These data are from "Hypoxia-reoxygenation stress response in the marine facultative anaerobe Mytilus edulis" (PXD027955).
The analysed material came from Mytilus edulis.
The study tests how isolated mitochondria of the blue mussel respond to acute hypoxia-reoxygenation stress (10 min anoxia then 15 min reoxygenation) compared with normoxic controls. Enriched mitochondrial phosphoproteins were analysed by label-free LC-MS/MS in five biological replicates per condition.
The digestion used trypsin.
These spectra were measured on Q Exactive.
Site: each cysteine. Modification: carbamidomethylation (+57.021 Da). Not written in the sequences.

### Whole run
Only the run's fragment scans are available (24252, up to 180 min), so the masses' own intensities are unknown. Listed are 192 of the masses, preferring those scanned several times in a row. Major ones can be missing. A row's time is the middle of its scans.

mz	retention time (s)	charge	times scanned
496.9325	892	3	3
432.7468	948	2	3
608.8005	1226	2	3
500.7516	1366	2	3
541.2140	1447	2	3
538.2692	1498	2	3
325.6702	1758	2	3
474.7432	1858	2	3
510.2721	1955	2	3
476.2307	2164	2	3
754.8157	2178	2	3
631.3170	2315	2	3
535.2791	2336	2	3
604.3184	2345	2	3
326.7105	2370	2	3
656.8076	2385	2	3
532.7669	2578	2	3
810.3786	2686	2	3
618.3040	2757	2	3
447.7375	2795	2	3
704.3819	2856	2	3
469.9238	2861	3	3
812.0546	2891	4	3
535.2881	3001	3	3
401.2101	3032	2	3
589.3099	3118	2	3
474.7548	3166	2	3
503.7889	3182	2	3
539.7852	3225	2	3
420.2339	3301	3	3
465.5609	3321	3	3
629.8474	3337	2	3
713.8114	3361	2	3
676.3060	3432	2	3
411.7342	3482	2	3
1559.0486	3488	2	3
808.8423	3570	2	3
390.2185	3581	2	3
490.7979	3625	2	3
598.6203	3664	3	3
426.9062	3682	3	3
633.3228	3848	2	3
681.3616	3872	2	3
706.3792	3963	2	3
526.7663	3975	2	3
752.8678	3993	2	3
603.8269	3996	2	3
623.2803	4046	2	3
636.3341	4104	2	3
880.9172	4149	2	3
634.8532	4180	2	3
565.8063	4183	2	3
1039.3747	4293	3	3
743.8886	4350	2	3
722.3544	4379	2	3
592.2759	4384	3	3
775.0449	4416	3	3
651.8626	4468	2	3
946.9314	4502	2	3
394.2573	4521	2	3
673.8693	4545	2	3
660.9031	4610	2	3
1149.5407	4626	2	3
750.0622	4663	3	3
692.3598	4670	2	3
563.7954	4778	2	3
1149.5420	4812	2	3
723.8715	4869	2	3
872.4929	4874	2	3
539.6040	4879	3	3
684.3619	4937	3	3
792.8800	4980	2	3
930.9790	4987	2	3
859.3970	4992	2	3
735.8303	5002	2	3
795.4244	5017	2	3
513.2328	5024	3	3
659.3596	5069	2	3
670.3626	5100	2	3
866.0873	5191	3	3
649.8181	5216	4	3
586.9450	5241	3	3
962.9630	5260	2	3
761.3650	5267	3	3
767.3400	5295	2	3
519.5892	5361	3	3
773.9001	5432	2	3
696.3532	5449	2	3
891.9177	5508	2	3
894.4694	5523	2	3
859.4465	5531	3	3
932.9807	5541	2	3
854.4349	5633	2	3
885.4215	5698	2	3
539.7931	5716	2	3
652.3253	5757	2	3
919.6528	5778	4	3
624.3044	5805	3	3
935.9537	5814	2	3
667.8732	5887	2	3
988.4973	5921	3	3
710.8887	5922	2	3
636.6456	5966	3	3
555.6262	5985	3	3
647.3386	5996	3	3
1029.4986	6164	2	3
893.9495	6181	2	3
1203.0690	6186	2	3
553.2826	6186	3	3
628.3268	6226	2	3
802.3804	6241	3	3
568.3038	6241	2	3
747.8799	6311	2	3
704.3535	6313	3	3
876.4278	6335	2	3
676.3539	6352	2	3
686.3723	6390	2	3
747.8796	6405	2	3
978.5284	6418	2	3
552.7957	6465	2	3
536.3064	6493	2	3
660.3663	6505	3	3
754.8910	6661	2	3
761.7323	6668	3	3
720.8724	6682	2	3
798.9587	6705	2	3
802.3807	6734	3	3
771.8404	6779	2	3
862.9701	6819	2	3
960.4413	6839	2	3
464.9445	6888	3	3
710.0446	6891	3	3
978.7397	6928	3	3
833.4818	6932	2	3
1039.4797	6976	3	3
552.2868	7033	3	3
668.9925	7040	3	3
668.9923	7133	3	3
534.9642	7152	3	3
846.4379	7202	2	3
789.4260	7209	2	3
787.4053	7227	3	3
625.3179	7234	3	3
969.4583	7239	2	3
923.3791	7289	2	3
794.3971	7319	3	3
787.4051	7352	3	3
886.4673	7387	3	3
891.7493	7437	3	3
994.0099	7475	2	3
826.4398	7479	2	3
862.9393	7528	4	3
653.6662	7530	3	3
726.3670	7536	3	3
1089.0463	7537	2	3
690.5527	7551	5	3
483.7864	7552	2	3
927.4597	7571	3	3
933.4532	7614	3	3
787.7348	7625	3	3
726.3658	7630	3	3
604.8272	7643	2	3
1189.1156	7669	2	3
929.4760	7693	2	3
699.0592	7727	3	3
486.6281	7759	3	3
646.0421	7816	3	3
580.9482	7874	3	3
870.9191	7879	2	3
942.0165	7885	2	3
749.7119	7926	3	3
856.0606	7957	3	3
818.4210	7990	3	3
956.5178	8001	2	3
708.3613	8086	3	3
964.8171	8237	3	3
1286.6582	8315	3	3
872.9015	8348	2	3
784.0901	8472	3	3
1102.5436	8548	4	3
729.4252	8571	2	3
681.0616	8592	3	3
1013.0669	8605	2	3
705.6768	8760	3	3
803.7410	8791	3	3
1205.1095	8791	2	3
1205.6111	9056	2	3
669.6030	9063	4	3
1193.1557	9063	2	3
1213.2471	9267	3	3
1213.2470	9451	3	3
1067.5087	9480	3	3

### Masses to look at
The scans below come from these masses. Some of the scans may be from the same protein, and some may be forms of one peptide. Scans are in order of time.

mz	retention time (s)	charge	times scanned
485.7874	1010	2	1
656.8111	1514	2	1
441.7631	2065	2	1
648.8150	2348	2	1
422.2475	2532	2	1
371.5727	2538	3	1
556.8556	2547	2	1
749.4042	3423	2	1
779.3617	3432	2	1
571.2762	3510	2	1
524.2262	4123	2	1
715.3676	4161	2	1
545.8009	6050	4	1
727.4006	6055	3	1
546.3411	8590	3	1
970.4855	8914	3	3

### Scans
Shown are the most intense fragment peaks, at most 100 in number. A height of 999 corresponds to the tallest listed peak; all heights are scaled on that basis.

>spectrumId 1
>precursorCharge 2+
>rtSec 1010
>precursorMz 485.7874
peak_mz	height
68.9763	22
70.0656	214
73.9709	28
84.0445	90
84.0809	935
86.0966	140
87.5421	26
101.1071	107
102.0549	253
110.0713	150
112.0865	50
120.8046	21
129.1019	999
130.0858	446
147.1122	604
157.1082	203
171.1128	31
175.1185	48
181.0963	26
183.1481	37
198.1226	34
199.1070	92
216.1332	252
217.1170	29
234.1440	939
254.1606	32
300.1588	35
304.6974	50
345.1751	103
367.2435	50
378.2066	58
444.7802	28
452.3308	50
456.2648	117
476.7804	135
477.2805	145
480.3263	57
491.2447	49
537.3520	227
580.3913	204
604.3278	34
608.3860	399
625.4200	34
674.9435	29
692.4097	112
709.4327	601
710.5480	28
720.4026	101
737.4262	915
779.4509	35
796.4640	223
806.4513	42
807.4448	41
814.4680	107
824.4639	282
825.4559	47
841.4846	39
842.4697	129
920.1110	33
Likeliest peptide: RPIIGAESK
How sure: 99%
Source protein: Fibronectin type-III domain-containing protein (MEDL_14975, A0A8S3R119)
Matched peaks:
ion	m/z
y1+	147.1122
y2+	234.1440
y5+	491.2447
y6+	604.3278
y8+	814.4680
b2+	254.1606
b3+	367.2435
b4+	480.3263
b5+	537.3520
b6+	608.3860
b6++	304.6974
b7+	737.4262
b8+	824.4639
y1-H2O+	129.1019
y1-NH3+	130.0858
y2-H2O+	216.1332
y2-NH3+	217.1170
y3-H2O+	345.1751
b7-NH3+	720.4026
b8-H2O+	806.4513
a4+	452.3308
a6+	580.3913
a7+	709.4327
a8+	796.4640
p-H2O++	476.7804
IG internal	171.1128
imm. P	70.0656
imm. E-H2O	84.0445
imm. K-NH3	84.0809
imm. L/I	86.0966
imm. K	101.1071
imm. E	102.0549
imm. R-NH3	112.0865
p-H2O++ isotope	477.2805

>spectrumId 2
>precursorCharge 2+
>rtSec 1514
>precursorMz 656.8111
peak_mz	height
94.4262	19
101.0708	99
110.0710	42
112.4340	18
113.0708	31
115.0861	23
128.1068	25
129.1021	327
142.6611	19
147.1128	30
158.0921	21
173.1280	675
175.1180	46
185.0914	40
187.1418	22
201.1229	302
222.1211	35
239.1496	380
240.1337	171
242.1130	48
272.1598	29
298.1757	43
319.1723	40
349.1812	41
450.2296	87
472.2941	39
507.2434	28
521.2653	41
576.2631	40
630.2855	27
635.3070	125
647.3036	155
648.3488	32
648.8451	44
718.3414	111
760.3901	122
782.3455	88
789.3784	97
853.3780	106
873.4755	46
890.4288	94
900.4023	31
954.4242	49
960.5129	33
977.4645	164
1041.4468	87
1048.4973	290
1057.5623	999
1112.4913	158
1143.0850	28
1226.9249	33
Likeliest peptide: TVASTAM[Oxidation]NATSSR
How sure: 99%
Source protein: Kinesin motor domain-containing protein (MEDL_16488, A0A8S3R416)
Matched peaks:
ion	m/z
y1+	175.1180
y3+	349.1812
y4+	450.2296
y5+	521.2653
y6+	635.3070
y7+	782.3455
y8+	853.3780
y9+	954.4242
y10+	1041.4468
y11+	1112.4913
b2+	201.1229
b3+	272.1598
y1-NH3+	158.0921
y7-CH4SO+	718.3414
y8-CH4SO+	789.3784
y9-CH4SO+	890.4288
y10-CH4SO+	977.4645
y11-CH4SO+	1048.4973
a2+	173.1280

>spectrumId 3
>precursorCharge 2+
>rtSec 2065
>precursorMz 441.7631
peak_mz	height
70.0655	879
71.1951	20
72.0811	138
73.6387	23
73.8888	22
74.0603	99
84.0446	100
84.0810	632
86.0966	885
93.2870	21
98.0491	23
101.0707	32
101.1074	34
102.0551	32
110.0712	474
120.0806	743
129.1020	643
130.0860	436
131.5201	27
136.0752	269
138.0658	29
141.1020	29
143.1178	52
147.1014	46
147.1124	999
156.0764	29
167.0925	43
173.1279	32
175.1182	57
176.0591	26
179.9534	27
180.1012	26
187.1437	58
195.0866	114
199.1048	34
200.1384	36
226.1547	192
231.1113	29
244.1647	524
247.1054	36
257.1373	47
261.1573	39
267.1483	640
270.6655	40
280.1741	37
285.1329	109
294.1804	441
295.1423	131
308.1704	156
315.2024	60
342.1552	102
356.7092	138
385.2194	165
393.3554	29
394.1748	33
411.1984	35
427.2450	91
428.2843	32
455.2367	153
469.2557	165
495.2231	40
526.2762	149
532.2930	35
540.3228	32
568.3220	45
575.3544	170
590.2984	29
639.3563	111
Likeliest peptide: LGHFLAPK
How sure: 99%
Source protein: IQGAP1 (MEDL_1903, A0A8S3PRI4)
Matched peaks:
ion	m/z
y1+	147.1124
y2+	244.1647
y3+	315.2024
y4+	428.2843
y5+	575.3544
y6++	356.7092
y7++	385.2194
b3+	308.1704
b4+	455.2367
b5+	568.3220
b6+	639.3563
y1-H2O+	129.1020
y1-NH3+	130.0860
y2-H2O+	226.1547
a2+	143.1178
a3+	280.1741
a4+	427.2450
a5+	540.3228
GH-CO internal	167.0925
GH internal	195.0866
HF-CO internal	257.1373
FL internal	261.1573
HF internal	285.1329
GHF internal	342.1552
HFLA internal	469.2557
imm. P	70.0655
imm. K-NH3	84.0810
imm. L/I	86.0966
imm. K	101.1074
imm. H	110.0712
imm. F	120.0806

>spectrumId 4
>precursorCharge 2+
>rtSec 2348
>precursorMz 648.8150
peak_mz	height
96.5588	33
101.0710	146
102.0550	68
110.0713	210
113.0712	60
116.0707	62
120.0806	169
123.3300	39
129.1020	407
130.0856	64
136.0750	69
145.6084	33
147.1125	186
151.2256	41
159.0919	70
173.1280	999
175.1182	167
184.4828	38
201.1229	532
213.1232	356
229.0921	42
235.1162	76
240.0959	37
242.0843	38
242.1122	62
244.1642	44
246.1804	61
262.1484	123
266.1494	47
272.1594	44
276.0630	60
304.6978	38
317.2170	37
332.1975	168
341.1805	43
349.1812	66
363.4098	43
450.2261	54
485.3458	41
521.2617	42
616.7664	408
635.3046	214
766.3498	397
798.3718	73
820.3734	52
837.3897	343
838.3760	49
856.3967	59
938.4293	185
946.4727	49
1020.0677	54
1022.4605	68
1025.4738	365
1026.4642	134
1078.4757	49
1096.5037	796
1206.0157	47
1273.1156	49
Relative to scan 2, this peptide measures about 15.99 Da lighter. The peaks in common include scan 2's b2+, b3+, y1+, y3+, y4+, y5+ and y6+. Shifted by that mass: scan 2's y7+ to 766.3498, y8+ to 837.3897, y9+ to 938.4293, y10+ to 1025.4738, y11+ to 1096.5037.
Likeliest peptide: TVASTAMNATSSR
How sure: 99%
Source protein: Kinesin motor domain-containing protein (MEDL_16488, A0A8S3R416)
Matched peaks:
ion	m/z
y1+	175.1182
y2+	262.1484
y3+	349.1812
y4+	450.2261
y5+	521.2617
y6+	635.3046
y7+	766.3498
y8+	837.3897
y9+	938.4293
y10+	1025.4738
y11+	1096.5037
b2+	201.1229
b3+	272.1594
y8-NH3+	820.3734
y11-H2O+	1078.4757
b4-H2O+	341.1805
a2+	173.1280
a3+	244.1642

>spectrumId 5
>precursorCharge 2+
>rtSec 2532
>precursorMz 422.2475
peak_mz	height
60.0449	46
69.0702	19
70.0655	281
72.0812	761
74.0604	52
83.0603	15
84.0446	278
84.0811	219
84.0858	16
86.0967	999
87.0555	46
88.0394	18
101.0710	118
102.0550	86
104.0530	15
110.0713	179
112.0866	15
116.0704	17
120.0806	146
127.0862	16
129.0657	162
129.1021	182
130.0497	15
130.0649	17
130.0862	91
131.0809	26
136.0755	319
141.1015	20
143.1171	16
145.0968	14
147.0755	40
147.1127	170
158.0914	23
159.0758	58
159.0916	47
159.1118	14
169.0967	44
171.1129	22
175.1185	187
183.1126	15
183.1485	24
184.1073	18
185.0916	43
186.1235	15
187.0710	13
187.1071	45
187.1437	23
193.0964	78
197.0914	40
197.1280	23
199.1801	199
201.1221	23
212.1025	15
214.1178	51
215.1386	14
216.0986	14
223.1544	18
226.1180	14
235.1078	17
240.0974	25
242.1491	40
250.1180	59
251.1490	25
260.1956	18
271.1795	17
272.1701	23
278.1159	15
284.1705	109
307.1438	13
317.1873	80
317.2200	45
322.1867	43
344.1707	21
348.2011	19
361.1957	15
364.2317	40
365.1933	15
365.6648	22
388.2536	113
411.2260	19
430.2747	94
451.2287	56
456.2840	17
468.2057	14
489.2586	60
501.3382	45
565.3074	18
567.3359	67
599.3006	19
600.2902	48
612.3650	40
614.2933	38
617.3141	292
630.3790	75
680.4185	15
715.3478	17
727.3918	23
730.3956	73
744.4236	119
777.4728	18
Likeliest peptide: VNELAGIK
How sure: 90%
Source protein: 26S proteasome regulatory subunit 7 (MEDL_42915, A0A8S3T990)
Matched peaks:
ion	m/z
y1+	147.1127
y2+	260.1956
y3+	317.2200
y4+	388.2536
y5+	501.3382
y6+	630.3790
y7+	744.4236
b2+	214.1178
y1-H2O+	129.1021
y1-NH3+	130.0862
y6-H2O+	612.3650
y7-NH3+	727.3918
b2-NH3+	197.0914
a2+	186.1235
LAG internal	242.1491
imm. V	72.0812
imm. E-H2O	84.0446
imm. K-NH3	84.0811
imm. L/I	86.0967
imm. N	87.0555
imm. E	102.0550

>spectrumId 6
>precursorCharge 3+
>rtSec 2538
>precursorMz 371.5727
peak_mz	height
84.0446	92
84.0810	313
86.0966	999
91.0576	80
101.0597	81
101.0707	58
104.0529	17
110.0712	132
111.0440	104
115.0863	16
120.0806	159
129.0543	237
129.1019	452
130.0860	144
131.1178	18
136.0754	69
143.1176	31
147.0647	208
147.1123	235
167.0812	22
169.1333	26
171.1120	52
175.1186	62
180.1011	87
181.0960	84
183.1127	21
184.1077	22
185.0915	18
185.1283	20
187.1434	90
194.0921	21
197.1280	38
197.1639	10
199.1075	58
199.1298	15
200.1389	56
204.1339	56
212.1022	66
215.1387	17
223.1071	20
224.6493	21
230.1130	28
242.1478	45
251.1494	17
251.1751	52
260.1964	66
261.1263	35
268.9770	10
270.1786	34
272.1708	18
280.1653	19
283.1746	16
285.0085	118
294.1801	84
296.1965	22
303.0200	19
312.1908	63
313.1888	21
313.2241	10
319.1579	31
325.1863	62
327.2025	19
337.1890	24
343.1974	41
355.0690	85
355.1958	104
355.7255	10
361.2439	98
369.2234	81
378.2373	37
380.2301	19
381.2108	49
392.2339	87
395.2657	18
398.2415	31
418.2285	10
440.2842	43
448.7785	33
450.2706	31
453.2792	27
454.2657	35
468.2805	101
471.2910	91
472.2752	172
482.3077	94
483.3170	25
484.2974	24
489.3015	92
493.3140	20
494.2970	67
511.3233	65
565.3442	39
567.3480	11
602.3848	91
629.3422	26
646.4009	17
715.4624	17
Likeliest peptide: AKPTLLQTIK
How sure: 99%
Source protein: Mitochondrial proton/calcium exchanger protein (MEDL_37658, A0A8S3T1Q3)
Matched peaks:
ion	m/z
y1+	147.1123
y2+	260.1964
y3+	361.2439
y4+	489.3015
y5+	602.3848
b2+	200.1389
b4+	398.2415
b5+	511.3233
y1-H2O+	129.1019
y1-NH3+	130.0860
y4-H2O+	471.2910
y4-NH3+	472.2752
y8-NH3++	448.7785
b2-NH3+	183.1127
b3-NH3+	280.1653
b4-H2O+	380.2301
b4-NH3+	381.2108
b5-H2O+	493.3140
b5-NH3+	494.2970
PTL-H2O internal	294.1801
PTL internal	312.1908
LQT-H2O internal	325.1863
KPT internal	327.2025
LQT internal	343.1974
KPTL internal	440.2842
imm. Q-NH3	84.0446
imm. K-NH3	84.0810
imm. L/I	86.0966
imm. Q	101.0707

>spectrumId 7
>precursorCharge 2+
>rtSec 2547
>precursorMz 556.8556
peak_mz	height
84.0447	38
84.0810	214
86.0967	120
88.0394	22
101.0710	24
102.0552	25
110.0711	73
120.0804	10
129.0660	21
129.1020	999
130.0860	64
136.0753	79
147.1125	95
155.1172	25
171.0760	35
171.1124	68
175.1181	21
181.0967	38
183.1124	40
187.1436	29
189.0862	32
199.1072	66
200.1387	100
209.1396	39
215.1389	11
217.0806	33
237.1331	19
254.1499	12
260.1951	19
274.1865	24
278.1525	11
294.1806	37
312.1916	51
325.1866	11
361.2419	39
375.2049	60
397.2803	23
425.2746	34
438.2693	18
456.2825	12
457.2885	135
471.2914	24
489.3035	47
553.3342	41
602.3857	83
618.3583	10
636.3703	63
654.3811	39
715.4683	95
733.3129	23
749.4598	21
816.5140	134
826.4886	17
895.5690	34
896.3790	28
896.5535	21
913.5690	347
The same neutral mass as scan 6, at another charge and at about the same time. The peaks in common include that scan's b2+, y1+, y2+, y3+, y4+ and y5+.
Likeliest peptide: AKPTLLQTIK
How sure: 99%
Source protein: Mitochondrial proton/calcium exchanger protein (MEDL_37658, A0A8S3T1Q3)
Matched peaks:
ion	m/z
y1+	147.1125
y2+	260.1951
y3+	361.2419
y4+	489.3035
y5+	602.3857
y6+	715.4683
y7+	816.5140
y8+	913.5690
y8++	457.2885
b2+	200.1387
y1-H2O+	129.1020
y1-NH3+	130.0860
y4-H2O+	471.2914
b2-NH3+	183.1124
PTL-H2O internal	294.1806
PTL internal	312.1916
PTLL internal	425.2746
TLLQ internal	456.2825
PTLLQ internal	553.3342
PTLLQT internal	654.3811
imm. Q-NH3	84.0447
imm. K-NH3	84.0810
imm. L/I	86.0967
imm. Q	101.0710

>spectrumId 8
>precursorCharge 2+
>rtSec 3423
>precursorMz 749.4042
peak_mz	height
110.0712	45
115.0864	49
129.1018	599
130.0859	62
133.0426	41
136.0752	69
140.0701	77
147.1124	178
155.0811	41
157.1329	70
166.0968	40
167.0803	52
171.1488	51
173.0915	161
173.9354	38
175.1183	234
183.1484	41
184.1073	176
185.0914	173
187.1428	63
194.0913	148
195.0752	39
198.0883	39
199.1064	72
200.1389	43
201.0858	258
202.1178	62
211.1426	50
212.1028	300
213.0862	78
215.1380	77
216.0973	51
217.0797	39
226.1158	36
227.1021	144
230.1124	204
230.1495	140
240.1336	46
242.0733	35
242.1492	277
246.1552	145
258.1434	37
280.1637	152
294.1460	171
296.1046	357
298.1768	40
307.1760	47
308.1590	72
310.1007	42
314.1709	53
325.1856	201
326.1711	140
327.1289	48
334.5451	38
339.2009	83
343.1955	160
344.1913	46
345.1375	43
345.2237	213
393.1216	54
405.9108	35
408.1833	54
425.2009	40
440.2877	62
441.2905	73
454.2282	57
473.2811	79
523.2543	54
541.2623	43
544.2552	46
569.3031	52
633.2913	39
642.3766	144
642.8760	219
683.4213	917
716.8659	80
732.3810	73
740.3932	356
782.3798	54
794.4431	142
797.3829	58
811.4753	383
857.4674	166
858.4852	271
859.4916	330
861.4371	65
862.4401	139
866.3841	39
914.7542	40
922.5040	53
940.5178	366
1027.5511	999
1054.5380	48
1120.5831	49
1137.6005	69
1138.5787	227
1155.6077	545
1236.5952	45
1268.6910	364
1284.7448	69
Likeliest peptide: QTLQSEQPLQVAR
How sure: 99%
Source protein: 26S proteasome regulatory subunit 7 (MEDL_42915, A0A8S3T990)
Matched peaks:
ion	m/z
y1+	175.1183
y2+	246.1552
y3+	345.2237
y4+	473.2811
y6+	683.4213
y7+	811.4753
y8+	940.5178
y9+	1027.5511
y10+	1155.6077
y11+	1268.6910
b2+	230.1124
b3+	343.1955
y7-NH3+	794.4431
y8-H2O+	922.5040
y10-H2O+	1137.6005
y10-NH3+	1138.5787
y10-H2O++	569.3031
b2-H2O+	212.1028
b2-NH3+	213.0862
b3-H2O+	325.1856
b3-NH3+	326.1711
b4-NH3+	454.2282
b5-NH3+	541.2623
b7-H2O+	797.3829
a2+	202.1178
p-H2O++	740.3932
PL-CO internal	183.1484
TL-CO internal	187.1428
QS-H2O internal	198.0883
PL internal	211.1426
TL internal	215.1380
QS internal	216.0973
SE internal	217.0797
QP internal	226.1158
LQ internal	242.1492
QSE-H2O internal	327.1289
QPL internal	339.2009
QSE internal	345.1375

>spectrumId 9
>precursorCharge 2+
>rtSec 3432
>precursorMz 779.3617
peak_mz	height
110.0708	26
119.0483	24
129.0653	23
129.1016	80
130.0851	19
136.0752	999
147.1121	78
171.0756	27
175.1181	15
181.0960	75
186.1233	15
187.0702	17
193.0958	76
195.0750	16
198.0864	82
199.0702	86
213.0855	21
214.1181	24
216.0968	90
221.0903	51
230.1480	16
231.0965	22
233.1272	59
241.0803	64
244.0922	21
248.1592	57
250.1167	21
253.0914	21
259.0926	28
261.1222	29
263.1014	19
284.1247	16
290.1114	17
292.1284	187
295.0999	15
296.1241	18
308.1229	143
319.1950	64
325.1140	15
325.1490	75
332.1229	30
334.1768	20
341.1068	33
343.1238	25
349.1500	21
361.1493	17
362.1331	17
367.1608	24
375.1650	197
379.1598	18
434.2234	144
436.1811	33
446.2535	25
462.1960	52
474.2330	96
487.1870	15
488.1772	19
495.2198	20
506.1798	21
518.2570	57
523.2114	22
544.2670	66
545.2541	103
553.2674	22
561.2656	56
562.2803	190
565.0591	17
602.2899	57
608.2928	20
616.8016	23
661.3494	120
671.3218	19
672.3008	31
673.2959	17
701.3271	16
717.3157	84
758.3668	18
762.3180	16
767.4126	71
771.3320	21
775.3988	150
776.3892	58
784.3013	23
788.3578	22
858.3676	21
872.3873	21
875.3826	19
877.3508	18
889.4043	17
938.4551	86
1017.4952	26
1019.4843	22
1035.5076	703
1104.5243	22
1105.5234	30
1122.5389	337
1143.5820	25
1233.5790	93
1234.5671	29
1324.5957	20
Likeliest peptide: SGYQSPYNVQDATK
How sure: 99%
Source protein: K16330 (MEDL_6946, A0A8S3QAM9)
Matched peaks:
ion	m/z
y1+	147.1121
y2+	248.1592
y3+	319.1950
y4+	434.2234
y5+	562.2803
y6+	661.3494
y7+	775.3988
y8+	938.4551
y9+	1035.5076
y9++	518.2570
y10+	1122.5389
b3+	308.1229
b4+	436.1811
b5+	523.2114
y1-H2O+	129.1016
y1-NH3+	130.0851
y2-H2O+	230.1480
y5-H2O+	544.2670
y5-NH3+	545.2541
y7-NH3+	758.3668
y9-H2O+	1017.4952
y10-H2O+	1104.5243
y11-NH3+	1233.5790
y11-H2O++	616.8016
b3-H2O+	290.1114
a5+	495.2198
NV-CO internal	186.1233
DA internal	187.0702
GY-CO internal	193.0958
QS-H2O internal	198.0864
NV internal	214.1181
QS internal	216.0968
GY internal	221.0903
PY-CO internal	233.1272
QD internal	244.0922
PY internal	261.1222
YQ internal	292.1284
GYQ internal	349.1500
YQS-H2O internal	361.1493
PYN internal	375.1650
YQS internal	379.1598
SPYN internal	462.1960
PYNV internal	474.2330
PYNVQ internal	602.2899
PYNVQD internal	717.3157
imm. Y	136.0752
y10-H2O+ isotope	1105.5234

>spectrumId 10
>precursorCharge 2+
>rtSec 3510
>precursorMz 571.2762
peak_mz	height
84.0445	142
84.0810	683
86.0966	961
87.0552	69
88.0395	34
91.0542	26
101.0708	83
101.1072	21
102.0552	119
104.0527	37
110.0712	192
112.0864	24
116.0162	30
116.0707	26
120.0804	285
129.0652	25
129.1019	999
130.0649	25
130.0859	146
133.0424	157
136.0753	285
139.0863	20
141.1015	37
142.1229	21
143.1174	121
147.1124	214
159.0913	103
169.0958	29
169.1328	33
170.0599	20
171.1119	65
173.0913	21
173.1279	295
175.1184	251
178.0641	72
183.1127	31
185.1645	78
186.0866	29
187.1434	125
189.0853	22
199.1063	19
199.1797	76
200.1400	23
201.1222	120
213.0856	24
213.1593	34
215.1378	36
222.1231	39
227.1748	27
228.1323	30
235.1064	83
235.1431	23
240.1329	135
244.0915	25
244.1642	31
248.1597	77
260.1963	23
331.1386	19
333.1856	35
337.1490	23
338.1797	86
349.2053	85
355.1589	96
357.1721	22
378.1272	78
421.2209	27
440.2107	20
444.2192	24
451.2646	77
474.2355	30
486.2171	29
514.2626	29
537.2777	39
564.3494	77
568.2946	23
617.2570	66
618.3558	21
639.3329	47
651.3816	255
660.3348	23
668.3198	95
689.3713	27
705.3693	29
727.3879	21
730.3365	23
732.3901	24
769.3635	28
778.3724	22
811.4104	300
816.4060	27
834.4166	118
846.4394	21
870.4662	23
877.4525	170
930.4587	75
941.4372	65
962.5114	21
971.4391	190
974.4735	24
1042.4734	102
Likeliest peptide: VACCSLLYR
How sure: 99%
Source protein: ABCC4 (MEDL_68460, A0A8S3VP58)
Matched peaks:
ion	m/z
y1+	175.1184
y2+	338.1797
y3+	451.2646
y4+	564.3494
y5+	651.3816
y6+	811.4104
y7+	971.4391
y7++	486.2171
y8+	1042.4734
b2+	171.1119
b3+	331.1386
a2+	143.1174
CSLL internal	474.2355
imm. L/I	86.0966
imm. R-NH3	112.0864
imm. C(cam)	133.0424
imm. Y	136.0753

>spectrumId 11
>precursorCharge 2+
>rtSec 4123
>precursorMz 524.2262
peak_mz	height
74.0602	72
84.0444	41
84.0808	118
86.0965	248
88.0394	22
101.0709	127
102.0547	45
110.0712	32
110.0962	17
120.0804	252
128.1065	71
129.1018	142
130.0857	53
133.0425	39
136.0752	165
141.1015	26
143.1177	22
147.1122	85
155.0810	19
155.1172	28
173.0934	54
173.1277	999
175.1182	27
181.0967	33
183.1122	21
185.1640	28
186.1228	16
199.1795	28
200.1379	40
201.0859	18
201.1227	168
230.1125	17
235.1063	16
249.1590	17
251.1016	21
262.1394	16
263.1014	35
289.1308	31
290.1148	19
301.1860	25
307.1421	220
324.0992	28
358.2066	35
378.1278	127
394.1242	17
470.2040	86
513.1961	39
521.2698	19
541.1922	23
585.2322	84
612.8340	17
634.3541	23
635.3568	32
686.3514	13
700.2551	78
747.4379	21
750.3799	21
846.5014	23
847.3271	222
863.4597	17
Likeliest peptide: TVFDDYCK
How sure: 99%
Source protein: K16330 (MEDL_6946, A0A8S3QAM9)
Matched peaks:
ion	m/z
y1+	147.1122
y2+	307.1421
y3+	470.2040
y4+	585.2322
y5+	700.2551
y6+	847.3271
b2+	201.1227
y1-H2O+	129.1018
y1-NH3+	130.0857
y2-H2O+	289.1308
y2-NH3+	290.1148
b2-H2O+	183.1122
a1+	74.0602
a2+	173.1277
FD-CO internal	235.1063
FD internal	263.1014
YC internal	324.0992
FDD internal	378.1278
DDY internal	394.1242
FDDY internal	541.1922
imm. K-NH3	84.0808
imm. D	88.0394
imm. F	120.0804
imm. C(cam)	133.0425
imm. Y	136.0752

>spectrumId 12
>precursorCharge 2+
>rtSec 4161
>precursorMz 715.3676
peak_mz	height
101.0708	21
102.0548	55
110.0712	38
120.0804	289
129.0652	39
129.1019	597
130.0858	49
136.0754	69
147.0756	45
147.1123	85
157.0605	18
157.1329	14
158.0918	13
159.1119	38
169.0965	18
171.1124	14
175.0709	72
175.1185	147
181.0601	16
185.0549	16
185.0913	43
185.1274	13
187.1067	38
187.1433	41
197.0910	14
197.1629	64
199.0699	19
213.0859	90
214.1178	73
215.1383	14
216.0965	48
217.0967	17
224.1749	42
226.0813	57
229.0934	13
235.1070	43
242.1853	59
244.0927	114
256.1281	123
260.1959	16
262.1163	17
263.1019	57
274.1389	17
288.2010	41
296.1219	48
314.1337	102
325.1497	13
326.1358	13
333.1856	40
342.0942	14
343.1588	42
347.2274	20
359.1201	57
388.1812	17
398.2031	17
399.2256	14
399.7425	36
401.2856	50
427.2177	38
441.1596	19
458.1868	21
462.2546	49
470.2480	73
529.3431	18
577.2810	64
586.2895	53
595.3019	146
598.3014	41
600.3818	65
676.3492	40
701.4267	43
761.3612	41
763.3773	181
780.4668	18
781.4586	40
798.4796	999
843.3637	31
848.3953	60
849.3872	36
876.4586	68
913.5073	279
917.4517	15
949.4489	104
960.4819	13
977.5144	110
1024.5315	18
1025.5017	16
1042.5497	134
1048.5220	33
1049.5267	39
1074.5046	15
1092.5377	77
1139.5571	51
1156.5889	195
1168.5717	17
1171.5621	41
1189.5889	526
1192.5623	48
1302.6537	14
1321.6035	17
Likeliest peptide: SSVNEDPTAQLIR
How sure: 99%
Source protein: Kinesin motor domain-containing protein (MEDL_16488, A0A8S3R416)
Matched peaks:
ion	m/z
y1+	175.1185
y2+	288.2010
y3+	401.2856
y4+	529.3431
y5+	600.3818
y6+	701.4267
y7+	798.4796
y7++	399.7425
y8+	913.5073
y9+	1042.5497
y10+	1156.5889
b2+	175.0709
b3+	274.1389
b4+	388.1812
y1-NH3+	158.0918
y7-H2O+	780.4668
y7-NH3+	781.4586
y9-H2O+	1024.5315
y10-NH3+	1139.5571
b2-H2O+	157.0605
b3-H2O+	256.1281
a2+	147.0756
DPT-H2O internal	296.1219
DPT internal	314.1337
VNE-H2O internal	325.1497
VNE internal	343.1588
NED internal	359.1201
PTAQ internal	398.2031
VNED internal	458.1868
imm. Q	101.0708
imm. E	102.0548

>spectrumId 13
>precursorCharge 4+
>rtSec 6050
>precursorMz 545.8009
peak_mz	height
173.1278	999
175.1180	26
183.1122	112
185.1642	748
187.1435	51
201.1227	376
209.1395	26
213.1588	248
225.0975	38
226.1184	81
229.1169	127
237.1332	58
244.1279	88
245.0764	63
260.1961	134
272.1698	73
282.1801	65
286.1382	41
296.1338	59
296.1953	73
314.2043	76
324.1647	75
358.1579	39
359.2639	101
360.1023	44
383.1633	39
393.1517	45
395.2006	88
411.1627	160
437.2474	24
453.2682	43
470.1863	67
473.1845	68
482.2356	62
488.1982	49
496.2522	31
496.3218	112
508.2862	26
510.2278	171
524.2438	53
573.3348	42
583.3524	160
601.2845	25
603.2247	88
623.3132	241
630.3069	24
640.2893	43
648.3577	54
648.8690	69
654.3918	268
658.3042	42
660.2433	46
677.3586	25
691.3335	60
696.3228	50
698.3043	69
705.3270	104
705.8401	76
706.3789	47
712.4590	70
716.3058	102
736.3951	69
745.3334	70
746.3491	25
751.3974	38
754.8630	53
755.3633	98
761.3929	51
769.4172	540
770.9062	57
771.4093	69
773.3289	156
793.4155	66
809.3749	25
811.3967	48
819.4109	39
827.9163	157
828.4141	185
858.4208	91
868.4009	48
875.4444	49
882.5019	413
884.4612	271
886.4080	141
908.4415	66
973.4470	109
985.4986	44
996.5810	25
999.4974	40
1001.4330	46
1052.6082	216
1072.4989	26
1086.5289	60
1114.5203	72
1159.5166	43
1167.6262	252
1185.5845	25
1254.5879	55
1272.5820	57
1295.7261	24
Likeliest peptide: IVTVLDEDKDGIIDASHVLK
How sure: 99%
Source protein: Mitochondrial proton/calcium exchanger protein (MEDL_37658, A0A8S3T1Q3)
Matched peaks:
ion	m/z
y2+	260.1961
y3+	359.2639
y4+	496.3218
y5+	583.3524
y6+	654.3918
y7+	769.4172
y8+	882.5019
y10+	1052.6082
y11+	1167.6262
y12+	1295.7261
y12++	648.3577
y15++	827.9163
y16++	884.4612
b2+	213.1588
b3+	314.2043
b11+	1185.5845
b13++	706.3789
y7-H2O+	751.3974
y14-H2O++	761.3929
y15-NH3++	819.4109
y16-H2O++	875.4444
b3-H2O+	296.1953
a2+	185.1642
DGI internal	286.1382
ASH internal	296.1338
SHV internal	324.1647
LDE internal	358.1579
DED internal	360.1023
ASHV internal	395.2006
DASH internal	411.1627
SHVL internal	437.2474
LDED internal	473.1845
DEDK internal	488.1982
y15++ isotope	828.4141

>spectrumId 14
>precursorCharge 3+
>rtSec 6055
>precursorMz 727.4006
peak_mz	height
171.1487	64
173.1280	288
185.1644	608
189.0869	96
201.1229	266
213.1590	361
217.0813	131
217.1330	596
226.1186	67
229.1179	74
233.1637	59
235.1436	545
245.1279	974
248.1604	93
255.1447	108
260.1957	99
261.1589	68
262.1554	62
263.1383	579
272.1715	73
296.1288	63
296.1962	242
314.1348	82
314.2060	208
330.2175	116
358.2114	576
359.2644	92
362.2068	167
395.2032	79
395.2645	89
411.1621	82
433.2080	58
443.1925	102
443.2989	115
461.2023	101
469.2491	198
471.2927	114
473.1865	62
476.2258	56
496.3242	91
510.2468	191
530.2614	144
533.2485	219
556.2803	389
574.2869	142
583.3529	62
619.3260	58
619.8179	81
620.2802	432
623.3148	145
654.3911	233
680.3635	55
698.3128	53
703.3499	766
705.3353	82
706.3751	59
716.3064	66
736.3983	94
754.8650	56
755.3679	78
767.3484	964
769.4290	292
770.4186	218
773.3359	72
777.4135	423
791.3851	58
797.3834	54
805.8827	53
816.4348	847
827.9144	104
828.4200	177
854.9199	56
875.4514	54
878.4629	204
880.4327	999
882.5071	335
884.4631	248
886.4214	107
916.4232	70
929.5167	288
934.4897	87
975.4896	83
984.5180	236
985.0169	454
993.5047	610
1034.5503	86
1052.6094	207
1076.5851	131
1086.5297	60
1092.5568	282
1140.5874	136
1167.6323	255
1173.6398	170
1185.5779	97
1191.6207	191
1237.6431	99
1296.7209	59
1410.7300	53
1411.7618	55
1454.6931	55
The same neutral mass as scan 13, in a different charge state and at about the same time. Shared peaks include that scan's y5+, y6+, y7+, y8+, y10+, y11+, y15++ and y16++.
Likeliest peptide: IVTVLDEDKDGIIDASHVLK
How sure: 99%
Source protein: Mitochondrial proton/calcium exchanger protein (MEDL_37658, A0A8S3T1Q3)
Matched peaks:
ion	m/z
y2+	260.1957
y3+	359.2644
y4+	496.3242
y5+	583.3529
y6+	654.3911
y7+	769.4290
y8+	882.5071
y10+	1052.6094
y11+	1167.6323
y15++	827.9144
y16++	884.4631
y18++	984.5180
b2+	213.1590
b3+	314.2060
b7+	770.4186
b11+	1185.5779
b13+	1411.7618
b13++	706.3751
y16-H2O++	875.4514
b3-H2O+	296.1962
b4-H2O+	395.2645
b10-NH3++	556.2803
a2+	185.1644
ASHV internal	395.2032
DASH internal	411.1621
LDED internal	473.1865
y15++ isotope	828.4200
y18++ isotope	985.0169

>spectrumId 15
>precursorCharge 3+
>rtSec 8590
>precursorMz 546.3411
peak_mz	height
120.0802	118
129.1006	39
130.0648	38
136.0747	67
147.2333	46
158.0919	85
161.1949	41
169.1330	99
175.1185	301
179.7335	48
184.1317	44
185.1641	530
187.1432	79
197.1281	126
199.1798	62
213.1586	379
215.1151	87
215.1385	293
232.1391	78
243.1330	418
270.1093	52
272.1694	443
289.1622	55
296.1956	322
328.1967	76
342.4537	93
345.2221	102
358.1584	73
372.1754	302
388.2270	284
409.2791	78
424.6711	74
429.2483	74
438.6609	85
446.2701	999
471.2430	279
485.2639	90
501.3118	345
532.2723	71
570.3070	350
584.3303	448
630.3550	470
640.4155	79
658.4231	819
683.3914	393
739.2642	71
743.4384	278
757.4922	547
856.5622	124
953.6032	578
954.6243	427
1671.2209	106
Likeliest peptide: VIIEEVPVVLVTLGR at M+1
How sure: 99%
Source protein: K16330 (MEDL_6946, A0A8S3QAM9)
Matched peaks:
ion	m/z
y1+	175.1185
y2+	232.1391
y3+	345.2221
y4+	446.2701
y6+	658.4231
y7+	757.4922
y8+	856.5622
y9+	953.6032
b2+	213.1586
b5+	584.3303
b6+	683.3914
y1-NH3+	158.0919
y2-NH3+	215.1151
y3-NH3+	328.1967
y4-NH3+	429.2483
y6-H2O+	640.4155
a2+	185.1641
VP-CO internal	169.1330
TL-CO internal	187.1432
VP internal	197.1281
TL internal	215.1385
IE internal	243.1330
VPV internal	296.1956
EEV internal	358.1584
IEE internal	372.1754
PVVL internal	409.2791
IEEV internal	471.2430

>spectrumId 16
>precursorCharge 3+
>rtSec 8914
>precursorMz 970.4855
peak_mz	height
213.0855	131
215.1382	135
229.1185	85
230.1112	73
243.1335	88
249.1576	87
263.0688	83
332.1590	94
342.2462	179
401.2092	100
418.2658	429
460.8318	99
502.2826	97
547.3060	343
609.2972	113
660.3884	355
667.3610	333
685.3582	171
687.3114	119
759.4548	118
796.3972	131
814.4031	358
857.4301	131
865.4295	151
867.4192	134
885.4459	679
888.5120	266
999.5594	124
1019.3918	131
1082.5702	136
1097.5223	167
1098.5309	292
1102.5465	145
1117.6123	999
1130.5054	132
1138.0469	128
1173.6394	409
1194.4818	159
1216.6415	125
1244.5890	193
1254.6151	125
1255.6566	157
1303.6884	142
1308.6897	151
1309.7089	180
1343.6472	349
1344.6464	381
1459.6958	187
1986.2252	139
Likeliest peptide: unassigned

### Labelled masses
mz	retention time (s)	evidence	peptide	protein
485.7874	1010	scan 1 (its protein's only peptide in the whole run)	RPIIGAESK	Fibronectin type-III domain-containing protein (A0A8S3R119) (rests on one peptide)
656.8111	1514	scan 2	TVASTAM[Oxidation]NATSSR	Kinesin motor domain-containing protein (A0A8S3R416)
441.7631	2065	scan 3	LGHFLAPK	IQGAP1 (A0A8S3PRI4)
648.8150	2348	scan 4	TVASTAMNATSSR	Kinesin motor domain-containing protein (A0A8S3R416)
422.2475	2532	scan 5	VNELAGIK	26S proteasome regulatory subunit 7 (A0A8S3T990)
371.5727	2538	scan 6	AKPTLLQTIK	Mitochondrial proton/calcium exchanger protein (A0A8S3T1Q3)
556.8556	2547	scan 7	AKPTLLQTIK	Mitochondrial proton/calcium exchanger protein (A0A8S3T1Q3)
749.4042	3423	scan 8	QTLQSEQPLQVAR	26S proteasome regulatory subunit 7 (A0A8S3T990)
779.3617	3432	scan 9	SGYQSPYNVQDATK	K16330 (A0A8S3QAM9)
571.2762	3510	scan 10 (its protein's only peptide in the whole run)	VACCSLLYR	ABCC4 (A0A8S3VP58) (rests on one peptide)
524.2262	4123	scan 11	TVFDDYCK	K16330 (A0A8S3QAM9)
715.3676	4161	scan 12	SSVNEDPTAQLIR	Kinesin motor domain-containing protein (A0A8S3R416)
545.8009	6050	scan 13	IVTVLDEDKDGIIDASHVLK	Mitochondrial proton/calcium exchanger protein (A0A8S3T1Q3)
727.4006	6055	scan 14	IVTVLDEDKDGIIDASHVLK	Mitochondrial proton/calcium exchanger protein (A0A8S3T1Q3)
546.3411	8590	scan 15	VIIEEVPVVLVTLGR at M+1	K16330 (A0A8S3QAM9)
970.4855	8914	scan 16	unknown	-

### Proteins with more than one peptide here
- Scans 2, 4 and 12: 2 peptides of Kinesin motor domain-containing protein (MEDL_16488, A0A8S3R416). These scans cover residues 190-202 and 335-347 of its 372 residues.
- Scans 5 and 8: 2 peptides of 26S proteasome regulatory subunit 7 (MEDL_42915, A0A8S3T990). These scans cover residues 61-68 and 87-99 of its 435 residues.
- Scans 6, 7, 13 and 14: 2 peptides of Mitochondrial proton/calcium exchanger protein (MEDL_37658, A0A8S3T1Q3). These scans cover residues 158-167 and 658-677 of its 744 residues.
- Scans 9, 11 and 15: 3 peptides of K16330 (MEDL_6946, A0A8S3QAM9). These scans cover residues 33-46, 264-271 and 508-522 of its 639 residues.